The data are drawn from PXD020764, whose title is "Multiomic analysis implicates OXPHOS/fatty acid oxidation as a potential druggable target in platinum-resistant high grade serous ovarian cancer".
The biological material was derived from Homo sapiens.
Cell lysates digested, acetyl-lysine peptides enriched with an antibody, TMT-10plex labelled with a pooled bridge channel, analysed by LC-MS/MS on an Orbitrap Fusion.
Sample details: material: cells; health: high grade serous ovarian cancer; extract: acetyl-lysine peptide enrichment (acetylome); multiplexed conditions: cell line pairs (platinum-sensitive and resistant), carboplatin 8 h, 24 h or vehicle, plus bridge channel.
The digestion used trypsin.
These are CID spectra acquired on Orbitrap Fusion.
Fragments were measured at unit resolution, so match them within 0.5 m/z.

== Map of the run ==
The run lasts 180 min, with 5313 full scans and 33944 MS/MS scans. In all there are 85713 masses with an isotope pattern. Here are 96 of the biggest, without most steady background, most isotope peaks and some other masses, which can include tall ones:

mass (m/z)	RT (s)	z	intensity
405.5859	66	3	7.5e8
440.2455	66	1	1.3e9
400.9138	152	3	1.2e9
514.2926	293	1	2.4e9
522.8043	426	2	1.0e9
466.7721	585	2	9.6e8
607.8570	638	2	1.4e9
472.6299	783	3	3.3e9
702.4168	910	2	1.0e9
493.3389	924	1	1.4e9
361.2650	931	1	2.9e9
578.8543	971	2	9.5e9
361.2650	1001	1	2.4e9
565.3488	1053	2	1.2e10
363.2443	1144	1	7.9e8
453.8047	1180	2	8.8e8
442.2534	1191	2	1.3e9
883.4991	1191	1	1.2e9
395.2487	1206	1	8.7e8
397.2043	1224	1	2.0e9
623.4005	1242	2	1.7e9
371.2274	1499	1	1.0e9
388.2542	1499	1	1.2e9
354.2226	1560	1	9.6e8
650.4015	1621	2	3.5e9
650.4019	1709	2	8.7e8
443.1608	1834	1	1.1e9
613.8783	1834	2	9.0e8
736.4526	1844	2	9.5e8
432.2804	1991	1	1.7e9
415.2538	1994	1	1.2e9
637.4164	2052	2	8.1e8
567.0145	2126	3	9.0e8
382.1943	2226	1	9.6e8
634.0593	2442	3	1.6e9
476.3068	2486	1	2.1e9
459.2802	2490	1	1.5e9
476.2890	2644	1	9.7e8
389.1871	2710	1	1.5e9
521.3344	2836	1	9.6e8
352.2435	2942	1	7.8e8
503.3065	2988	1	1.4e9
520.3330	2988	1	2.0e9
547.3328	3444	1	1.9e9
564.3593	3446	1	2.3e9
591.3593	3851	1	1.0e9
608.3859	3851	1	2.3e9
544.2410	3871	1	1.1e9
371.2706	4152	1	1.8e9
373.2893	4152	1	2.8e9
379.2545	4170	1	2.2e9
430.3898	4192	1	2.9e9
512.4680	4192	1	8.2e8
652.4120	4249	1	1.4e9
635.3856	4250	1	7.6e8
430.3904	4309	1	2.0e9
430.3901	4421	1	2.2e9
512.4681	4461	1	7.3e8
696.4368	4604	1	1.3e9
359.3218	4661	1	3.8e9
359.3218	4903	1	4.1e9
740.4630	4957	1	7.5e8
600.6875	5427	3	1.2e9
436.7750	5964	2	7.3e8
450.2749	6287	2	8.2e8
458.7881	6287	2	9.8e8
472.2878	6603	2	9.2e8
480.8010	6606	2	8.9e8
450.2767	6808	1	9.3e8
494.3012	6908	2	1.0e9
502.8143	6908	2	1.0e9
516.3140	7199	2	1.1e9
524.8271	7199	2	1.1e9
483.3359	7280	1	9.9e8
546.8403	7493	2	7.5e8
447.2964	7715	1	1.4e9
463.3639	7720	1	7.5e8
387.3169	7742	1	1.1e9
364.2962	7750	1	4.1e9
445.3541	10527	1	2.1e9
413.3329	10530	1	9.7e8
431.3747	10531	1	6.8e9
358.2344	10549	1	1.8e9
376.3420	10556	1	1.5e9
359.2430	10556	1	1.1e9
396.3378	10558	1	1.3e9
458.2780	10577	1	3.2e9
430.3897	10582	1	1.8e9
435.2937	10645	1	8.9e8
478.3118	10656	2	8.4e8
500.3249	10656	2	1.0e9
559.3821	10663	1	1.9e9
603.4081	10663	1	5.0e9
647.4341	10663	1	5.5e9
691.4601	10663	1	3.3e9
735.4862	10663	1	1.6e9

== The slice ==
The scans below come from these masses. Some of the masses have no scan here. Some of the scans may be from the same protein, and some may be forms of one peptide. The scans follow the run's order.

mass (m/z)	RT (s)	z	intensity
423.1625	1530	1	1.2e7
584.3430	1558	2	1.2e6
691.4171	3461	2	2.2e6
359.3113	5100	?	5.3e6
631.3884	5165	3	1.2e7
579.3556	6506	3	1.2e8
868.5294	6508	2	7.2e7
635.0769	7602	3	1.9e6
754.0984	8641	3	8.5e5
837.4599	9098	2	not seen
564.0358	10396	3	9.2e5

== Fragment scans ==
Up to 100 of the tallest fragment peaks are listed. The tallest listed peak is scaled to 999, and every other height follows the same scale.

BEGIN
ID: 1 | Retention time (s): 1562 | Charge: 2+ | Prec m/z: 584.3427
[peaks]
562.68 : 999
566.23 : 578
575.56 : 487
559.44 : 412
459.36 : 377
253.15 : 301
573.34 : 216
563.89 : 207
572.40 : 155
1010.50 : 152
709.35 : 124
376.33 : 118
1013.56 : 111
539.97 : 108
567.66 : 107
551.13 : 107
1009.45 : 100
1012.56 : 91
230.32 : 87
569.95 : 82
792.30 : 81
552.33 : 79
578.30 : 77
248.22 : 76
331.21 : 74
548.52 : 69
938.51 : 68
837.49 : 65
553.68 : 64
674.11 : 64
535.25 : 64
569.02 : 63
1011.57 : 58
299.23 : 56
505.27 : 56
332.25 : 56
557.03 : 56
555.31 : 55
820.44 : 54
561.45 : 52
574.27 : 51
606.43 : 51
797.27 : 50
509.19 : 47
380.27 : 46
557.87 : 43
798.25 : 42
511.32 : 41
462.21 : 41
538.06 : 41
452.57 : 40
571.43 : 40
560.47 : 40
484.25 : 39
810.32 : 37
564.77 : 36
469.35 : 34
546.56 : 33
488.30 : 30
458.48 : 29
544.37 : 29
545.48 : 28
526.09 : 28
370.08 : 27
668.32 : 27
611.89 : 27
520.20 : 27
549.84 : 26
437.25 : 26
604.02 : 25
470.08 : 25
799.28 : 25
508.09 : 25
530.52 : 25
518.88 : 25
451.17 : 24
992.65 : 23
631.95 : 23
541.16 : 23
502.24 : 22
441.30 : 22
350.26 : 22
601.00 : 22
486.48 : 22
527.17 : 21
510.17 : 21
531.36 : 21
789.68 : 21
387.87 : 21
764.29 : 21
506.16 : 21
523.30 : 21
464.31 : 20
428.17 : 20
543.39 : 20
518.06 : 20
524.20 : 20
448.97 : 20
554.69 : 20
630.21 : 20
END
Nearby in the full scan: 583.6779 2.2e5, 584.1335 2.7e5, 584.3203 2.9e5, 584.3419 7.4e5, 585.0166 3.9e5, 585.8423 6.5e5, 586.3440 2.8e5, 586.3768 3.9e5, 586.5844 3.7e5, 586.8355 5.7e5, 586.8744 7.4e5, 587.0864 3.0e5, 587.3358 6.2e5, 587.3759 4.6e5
Suggested sequence: no reliable match

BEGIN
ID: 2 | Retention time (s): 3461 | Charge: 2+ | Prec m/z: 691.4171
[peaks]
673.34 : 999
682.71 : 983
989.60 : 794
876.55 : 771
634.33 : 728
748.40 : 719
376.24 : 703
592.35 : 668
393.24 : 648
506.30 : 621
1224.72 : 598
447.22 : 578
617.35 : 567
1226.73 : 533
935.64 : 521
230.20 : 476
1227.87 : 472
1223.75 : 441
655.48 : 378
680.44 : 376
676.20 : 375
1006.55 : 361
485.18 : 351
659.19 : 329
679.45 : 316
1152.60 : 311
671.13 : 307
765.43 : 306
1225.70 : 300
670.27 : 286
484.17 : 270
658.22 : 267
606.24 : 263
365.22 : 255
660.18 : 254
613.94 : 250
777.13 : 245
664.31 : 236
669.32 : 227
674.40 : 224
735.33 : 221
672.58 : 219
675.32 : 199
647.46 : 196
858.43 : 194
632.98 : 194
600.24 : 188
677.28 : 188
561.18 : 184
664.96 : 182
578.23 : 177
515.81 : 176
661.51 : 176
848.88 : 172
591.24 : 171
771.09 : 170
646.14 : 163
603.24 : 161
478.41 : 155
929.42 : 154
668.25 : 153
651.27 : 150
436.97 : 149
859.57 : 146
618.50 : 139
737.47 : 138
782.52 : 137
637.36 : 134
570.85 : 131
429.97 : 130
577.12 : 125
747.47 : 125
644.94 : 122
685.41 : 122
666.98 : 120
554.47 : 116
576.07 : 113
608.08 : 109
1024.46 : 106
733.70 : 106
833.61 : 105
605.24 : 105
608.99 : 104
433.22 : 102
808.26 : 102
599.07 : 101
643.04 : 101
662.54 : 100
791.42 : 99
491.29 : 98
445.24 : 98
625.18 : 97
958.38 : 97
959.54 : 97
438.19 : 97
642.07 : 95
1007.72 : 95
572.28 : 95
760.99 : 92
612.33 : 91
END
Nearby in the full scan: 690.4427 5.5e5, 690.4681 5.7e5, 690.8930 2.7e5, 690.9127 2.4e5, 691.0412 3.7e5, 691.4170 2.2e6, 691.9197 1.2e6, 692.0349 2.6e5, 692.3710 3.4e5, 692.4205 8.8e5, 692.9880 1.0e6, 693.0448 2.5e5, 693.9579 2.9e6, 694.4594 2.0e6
Suggested sequence: (+229.16)-YLQMK(+42.01)AK(+229.16)
Certainty: confident, 99%
From: Cytosolic acyl coenzyme A thioester hydrolase (ACOT7, O00154)
Peak labels: 365.22 [a1] | 376.24 [y1] | 393.24 [b1] | 447.22 [y2] | 478.41 [a2] | 506.30 [b2] | 617.35 [y3 or b3-17] | 634.33 [b3] | 682.71 [p-18^2] | 747.47 [b4-18] | 748.40 [y4] | 765.43 [b4] | 876.55 [y5] | 935.64 [b5] | 989.60 [y6] | 1006.55 [b6] | 1007.72 [b6 iso1]

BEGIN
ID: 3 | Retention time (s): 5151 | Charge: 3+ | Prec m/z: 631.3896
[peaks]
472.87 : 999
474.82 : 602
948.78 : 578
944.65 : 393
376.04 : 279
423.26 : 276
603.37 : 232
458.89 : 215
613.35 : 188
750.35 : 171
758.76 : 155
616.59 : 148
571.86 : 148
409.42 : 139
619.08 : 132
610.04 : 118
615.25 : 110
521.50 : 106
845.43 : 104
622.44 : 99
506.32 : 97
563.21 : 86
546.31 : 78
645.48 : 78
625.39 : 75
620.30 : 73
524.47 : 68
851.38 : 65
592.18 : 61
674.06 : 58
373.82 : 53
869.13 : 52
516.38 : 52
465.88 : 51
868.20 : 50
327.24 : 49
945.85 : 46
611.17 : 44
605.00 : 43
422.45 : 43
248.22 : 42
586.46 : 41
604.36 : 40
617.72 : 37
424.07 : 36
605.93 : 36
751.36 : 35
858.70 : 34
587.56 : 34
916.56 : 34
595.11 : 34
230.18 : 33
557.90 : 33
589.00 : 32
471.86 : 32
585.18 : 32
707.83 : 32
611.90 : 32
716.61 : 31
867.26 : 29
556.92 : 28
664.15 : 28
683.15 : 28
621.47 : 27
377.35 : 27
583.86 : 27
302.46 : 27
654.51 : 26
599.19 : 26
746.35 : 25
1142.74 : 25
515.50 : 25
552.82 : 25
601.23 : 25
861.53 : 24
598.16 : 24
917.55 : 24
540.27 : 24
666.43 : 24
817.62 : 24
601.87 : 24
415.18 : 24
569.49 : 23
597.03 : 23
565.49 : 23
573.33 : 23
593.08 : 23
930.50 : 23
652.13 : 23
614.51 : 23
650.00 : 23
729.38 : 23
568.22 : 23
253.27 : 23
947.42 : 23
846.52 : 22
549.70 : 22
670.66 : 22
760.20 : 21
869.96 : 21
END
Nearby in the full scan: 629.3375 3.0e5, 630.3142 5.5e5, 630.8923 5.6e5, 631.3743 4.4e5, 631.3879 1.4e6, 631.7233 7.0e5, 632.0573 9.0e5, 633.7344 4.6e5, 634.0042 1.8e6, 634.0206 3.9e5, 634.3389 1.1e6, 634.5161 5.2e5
Suggested sequence: (+229.16)-RFVNVVPTFGK(+42.01)K(+229.16)
Certainty: confident, 99%
From: Ubiquitin-like FUBI-ribosomal protein eS30 fusion protein (FAU, P62861)
Peak labels: 376.04 [y1 or y4^2] | 423.26 [b5^2] | 472.87 [b6^2] | 474.82 [y6^2] | 506.32 [b11^3] | 521.50 [b7^2] | 546.31 [y2] | 563.21 [b8-18^2 or b8-17^2] | 571.86 [b8^2] | 603.37 [y3] | 615.25 [b3-17] | 746.35 [b4] | 750.35 [y4] | 751.36 [y4 iso1] | 758.76 [b11^2] | 845.43 [b5] | 846.52 [b5 iso1] | 851.38 [y5] | 944.65 [b6] | 948.78 [y6] | 1142.74 [b8]

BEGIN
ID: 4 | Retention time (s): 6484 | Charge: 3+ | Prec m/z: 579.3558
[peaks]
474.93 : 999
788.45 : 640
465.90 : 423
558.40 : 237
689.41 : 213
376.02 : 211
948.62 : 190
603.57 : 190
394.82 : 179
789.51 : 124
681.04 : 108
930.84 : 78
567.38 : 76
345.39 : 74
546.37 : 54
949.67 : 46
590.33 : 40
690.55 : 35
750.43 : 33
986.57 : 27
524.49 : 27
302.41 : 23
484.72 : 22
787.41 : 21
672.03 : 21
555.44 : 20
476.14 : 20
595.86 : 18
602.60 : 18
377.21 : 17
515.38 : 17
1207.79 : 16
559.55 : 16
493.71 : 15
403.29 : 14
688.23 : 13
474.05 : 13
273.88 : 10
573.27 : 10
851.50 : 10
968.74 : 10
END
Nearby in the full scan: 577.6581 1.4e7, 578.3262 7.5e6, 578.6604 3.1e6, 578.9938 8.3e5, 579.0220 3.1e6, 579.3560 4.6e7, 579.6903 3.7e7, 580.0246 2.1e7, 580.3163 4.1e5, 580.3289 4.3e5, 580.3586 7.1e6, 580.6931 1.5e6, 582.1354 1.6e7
Compared with scan 3, the neutral mass is about 156.10 Da lighter. The peaks in common include scan 3's y2, y3, y4, y5, y6 and y6^2. Shifted by that mass, divided by the ion's charge: scan 3's b4 to 590.33 (b3 here), b5 to 689.41 (b4 here), b5^2 to 345.39 (b4^2 here), b6 to 788.45 (b5 here), b6^2 to 394.82 (b5^2 here).
Suggested sequence: (+229.16)-FVNVVPTFGK(+42.01)K(+229.16)
Certainty: confident, 99%
From: Ubiquitin-like FUBI-ribosomal protein eS30 fusion protein (FAU, P62861)
Peak labels: 302.41 [y3^2] | 345.39 [b4^2] | 376.02 [y4^2] | 394.82 [b5^2] | 465.90 [y6-18^2] | 474.93 [y6^2] | 484.72 [b7-18^2] | 524.49 [y7^2] | 546.37 [y2] | 558.40 [b8-18^2] | 567.38 [b8^2] | 590.33 [b3] | 603.57 [y3] | 681.04 [b10^2] | 689.41 [b4] | 690.55 [b4 iso1] | 750.43 [y4] | 788.45 [b5] | 789.51 [b5 iso1] | 851.50 [y5] | 948.62 [y6] | 949.67 [y6 iso1] | 986.57 [b7]

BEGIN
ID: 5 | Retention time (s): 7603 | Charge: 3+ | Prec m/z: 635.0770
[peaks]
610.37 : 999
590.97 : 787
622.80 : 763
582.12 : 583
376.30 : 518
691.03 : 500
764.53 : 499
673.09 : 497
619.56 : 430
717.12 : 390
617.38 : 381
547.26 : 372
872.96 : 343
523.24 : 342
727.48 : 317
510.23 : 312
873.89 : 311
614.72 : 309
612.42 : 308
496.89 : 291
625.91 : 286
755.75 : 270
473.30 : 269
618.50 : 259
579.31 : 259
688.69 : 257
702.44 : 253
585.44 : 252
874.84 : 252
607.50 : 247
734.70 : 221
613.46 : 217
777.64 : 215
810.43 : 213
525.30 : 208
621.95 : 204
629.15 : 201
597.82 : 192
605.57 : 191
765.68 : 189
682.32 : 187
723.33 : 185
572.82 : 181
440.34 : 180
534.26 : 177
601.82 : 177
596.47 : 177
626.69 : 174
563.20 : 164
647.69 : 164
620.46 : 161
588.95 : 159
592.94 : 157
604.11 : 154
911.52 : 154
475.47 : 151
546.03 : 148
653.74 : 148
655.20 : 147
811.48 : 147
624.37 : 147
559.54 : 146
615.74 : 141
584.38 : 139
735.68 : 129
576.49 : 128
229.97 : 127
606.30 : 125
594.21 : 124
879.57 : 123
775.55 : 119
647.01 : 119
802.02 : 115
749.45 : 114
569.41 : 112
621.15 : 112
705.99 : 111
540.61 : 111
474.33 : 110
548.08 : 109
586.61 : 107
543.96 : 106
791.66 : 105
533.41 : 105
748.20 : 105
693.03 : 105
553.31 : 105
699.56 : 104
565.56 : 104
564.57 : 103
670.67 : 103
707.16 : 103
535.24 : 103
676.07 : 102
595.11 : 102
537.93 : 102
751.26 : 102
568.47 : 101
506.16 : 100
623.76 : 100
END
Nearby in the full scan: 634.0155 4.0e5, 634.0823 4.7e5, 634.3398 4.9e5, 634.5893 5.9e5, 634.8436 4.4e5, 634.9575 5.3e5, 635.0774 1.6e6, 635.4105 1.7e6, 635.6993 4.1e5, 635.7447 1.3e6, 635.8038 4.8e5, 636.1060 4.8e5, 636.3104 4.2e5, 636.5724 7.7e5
Suggested sequence: (+229.16)-GRIPLLLTSLSFK(+229.16)
Certainty: confident, 99%
From: Protein RRP5 homolog (PDCD11, Q14690)
Peak labels: 376.30 [y1] | 440.34 [b6^2] | 496.89 [b7^2] | 523.24 [y2] | 547.26 [b8^2] | 569.41 [y8^2] | 590.97 [b9^2] | 610.37 [y3] | 625.91 [y9^2] | 647.69 [b10^2] | 691.03 [b11^2] | 723.33 [y4] | 764.53 [b12^2] | 810.43 [y5] | 879.57 [b6] | 911.52 [y6]

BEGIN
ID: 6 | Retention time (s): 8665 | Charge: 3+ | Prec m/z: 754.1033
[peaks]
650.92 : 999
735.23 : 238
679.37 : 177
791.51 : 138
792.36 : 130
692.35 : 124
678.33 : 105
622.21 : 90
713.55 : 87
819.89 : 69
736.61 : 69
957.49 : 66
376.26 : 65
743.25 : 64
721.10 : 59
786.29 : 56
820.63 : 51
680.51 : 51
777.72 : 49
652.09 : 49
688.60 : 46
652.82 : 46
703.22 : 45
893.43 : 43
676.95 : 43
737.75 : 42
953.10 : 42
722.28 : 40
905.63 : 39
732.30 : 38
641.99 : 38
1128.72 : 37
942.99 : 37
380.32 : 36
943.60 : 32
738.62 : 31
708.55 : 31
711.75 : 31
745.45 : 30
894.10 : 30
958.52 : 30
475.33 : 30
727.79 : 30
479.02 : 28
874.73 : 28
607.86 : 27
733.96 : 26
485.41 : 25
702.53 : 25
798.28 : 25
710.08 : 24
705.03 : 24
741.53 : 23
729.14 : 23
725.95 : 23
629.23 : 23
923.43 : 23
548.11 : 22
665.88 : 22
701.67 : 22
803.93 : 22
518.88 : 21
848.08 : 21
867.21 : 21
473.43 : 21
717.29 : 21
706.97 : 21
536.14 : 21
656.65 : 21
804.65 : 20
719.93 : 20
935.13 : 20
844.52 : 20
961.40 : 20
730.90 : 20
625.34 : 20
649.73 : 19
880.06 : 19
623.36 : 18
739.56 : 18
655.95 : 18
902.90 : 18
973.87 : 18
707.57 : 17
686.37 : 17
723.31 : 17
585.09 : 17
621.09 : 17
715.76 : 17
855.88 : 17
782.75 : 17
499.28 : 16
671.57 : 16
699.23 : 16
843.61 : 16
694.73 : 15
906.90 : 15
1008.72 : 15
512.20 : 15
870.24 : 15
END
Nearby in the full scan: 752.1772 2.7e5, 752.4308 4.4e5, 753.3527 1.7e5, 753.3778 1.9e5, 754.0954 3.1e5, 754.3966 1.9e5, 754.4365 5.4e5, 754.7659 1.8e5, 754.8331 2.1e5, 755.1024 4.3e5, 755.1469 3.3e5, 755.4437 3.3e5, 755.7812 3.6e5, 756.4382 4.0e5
Suggested sequence: (+229.16)-NFSEIHPGMLLIGFVK(+229.16)
Certainty: confident, 99%
From: Protein RRP5 homolog (PDCD11, Q14690)
Peak labels: 376.26 [y1] | 475.33 [y2] | 622.21 [y3 or b9^2] | 678.33 [b10^2] | 679.37 [y4] | 680.51 [y4 iso1] | 735.23 [b11^2] | 791.51 [b12^2] | 905.63 [y6] | 957.49 [b6] | 958.52 [b6 iso1]

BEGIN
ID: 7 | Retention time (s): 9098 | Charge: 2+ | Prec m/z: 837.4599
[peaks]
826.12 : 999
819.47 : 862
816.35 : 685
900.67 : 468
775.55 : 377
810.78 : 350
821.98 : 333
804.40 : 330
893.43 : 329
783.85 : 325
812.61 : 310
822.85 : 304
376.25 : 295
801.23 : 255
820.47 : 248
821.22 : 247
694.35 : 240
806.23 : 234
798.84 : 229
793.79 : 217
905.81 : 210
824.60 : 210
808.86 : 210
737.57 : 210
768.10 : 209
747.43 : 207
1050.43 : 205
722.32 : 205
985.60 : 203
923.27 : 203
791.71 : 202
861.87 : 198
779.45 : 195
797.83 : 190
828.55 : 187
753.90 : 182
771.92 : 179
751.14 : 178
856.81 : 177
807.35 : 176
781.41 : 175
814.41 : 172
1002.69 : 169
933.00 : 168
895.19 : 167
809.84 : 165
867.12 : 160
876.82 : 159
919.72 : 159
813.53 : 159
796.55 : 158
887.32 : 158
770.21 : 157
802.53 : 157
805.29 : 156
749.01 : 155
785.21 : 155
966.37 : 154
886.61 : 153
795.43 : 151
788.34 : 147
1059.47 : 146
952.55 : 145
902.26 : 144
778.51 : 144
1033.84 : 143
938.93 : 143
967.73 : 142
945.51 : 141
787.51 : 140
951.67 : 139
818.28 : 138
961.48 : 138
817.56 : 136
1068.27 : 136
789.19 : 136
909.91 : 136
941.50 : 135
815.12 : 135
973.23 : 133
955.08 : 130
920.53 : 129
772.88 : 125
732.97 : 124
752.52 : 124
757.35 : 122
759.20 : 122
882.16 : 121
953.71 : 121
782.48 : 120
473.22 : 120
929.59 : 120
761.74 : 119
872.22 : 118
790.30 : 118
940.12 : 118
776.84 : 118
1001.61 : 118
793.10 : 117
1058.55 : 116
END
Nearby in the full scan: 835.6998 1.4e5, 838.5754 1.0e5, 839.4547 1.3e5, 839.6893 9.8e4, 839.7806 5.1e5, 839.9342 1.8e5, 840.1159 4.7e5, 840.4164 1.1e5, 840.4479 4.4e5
Suggested sequence: unassigned

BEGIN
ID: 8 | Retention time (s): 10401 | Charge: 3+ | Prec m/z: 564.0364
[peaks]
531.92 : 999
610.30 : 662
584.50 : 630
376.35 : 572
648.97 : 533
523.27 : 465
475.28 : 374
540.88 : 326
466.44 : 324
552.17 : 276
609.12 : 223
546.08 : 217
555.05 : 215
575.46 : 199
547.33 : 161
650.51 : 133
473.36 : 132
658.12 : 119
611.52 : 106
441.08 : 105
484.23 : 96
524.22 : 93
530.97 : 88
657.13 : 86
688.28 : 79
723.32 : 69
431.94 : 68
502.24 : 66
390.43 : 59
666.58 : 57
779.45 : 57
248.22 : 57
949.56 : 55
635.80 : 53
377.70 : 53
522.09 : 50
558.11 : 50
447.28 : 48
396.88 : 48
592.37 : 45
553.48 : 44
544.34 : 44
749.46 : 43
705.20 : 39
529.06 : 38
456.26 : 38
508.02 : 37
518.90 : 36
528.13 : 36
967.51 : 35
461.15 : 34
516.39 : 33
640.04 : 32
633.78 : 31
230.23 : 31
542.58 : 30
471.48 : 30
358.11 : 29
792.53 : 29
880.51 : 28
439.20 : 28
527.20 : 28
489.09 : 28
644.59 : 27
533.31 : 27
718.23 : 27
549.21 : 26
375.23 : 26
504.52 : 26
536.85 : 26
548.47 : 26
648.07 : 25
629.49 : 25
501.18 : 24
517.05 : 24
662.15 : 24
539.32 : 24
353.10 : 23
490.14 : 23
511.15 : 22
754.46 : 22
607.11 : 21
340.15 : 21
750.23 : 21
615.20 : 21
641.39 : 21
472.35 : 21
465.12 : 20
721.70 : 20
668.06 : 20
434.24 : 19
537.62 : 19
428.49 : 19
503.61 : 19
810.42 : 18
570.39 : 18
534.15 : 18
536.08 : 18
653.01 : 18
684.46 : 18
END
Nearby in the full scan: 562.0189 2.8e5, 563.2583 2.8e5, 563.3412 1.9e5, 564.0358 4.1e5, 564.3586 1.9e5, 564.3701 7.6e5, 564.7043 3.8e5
Relative to scan 5, the neutral mass is about 213.12 Da lighter. Shared peaks include that scan's y1, y2, y3, y4 and y5. Shifted by that mass, divided by the ion's charge: that scan's b8^2 to 441.08 (b6^2 here), b9^2 to 484.23 (b7^2 here), b10^2 to 540.88 (b8^2 here), b11^2 to 584.50 (b9^2 here), b12^2 to 658.12 (b10^2 here).
Suggested sequence: (+229.16)-IPLLLTSLSFK(+229.16)
Certainty: confident, 99%
From: Protein RRP5 homolog (PDCD11, Q14690)
Peak labels: 376.35 [y1] | 441.08 [b6^2] | 475.28 [b7-18^2] | 484.23 [b7^2] | 523.27 [y2] | 524.22 [y2 iso1] | 531.92 [b8-18^2] | 540.88 [b8^2] | 553.48 [b3] | 575.46 [b9-18^2] | 584.50 [b9^2] | 610.30 [y3] | 648.97 [b10-18^2] | 658.12 [b10^2] | 723.32 [y4] | 779.45 [b5] | 810.42 [y5] | 880.51 [b6] | 967.51 [b7]

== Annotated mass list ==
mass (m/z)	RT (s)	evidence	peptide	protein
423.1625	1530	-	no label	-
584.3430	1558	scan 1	no label	-
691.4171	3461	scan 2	(+229.16)-YLQMK(+42.01)AK(+229.16)	ACOT7
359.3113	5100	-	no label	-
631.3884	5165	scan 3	(+229.16)-RFVNVVPTFGK(+42.01)K(+229.16)	FAU
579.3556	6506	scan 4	(+229.16)-FVNVVPTFGK(+42.01)K(+229.16)	FAU
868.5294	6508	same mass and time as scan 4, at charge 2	(+229.16)-FVNVVPTFGK(+42.01)K(+229.16)	FAU
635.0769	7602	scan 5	(+229.16)-GRIPLLLTSLSFK(+229.16)	PDCD11
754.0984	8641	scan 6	(+229.16)-NFSEIHPGMLLIGFVK(+229.16)	PDCD11
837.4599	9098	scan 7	no label	-
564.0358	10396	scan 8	(+229.16)-IPLLLTSLSFK(+229.16)	PDCD11

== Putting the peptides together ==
- Scans 3 and 4: 2 peptides of Ubiquitin-like FUBI-ribosomal protein eS30 fusion protein (FAU, P62861). These scans cover residues 115-126 of its 133 residues.
- Scans 5, 6 and 8: 3 peptides of Protein RRP5 homolog (PDCD11, Q14690). These scans cover residues 722-737 and 1176-1188 of its 1871 residues.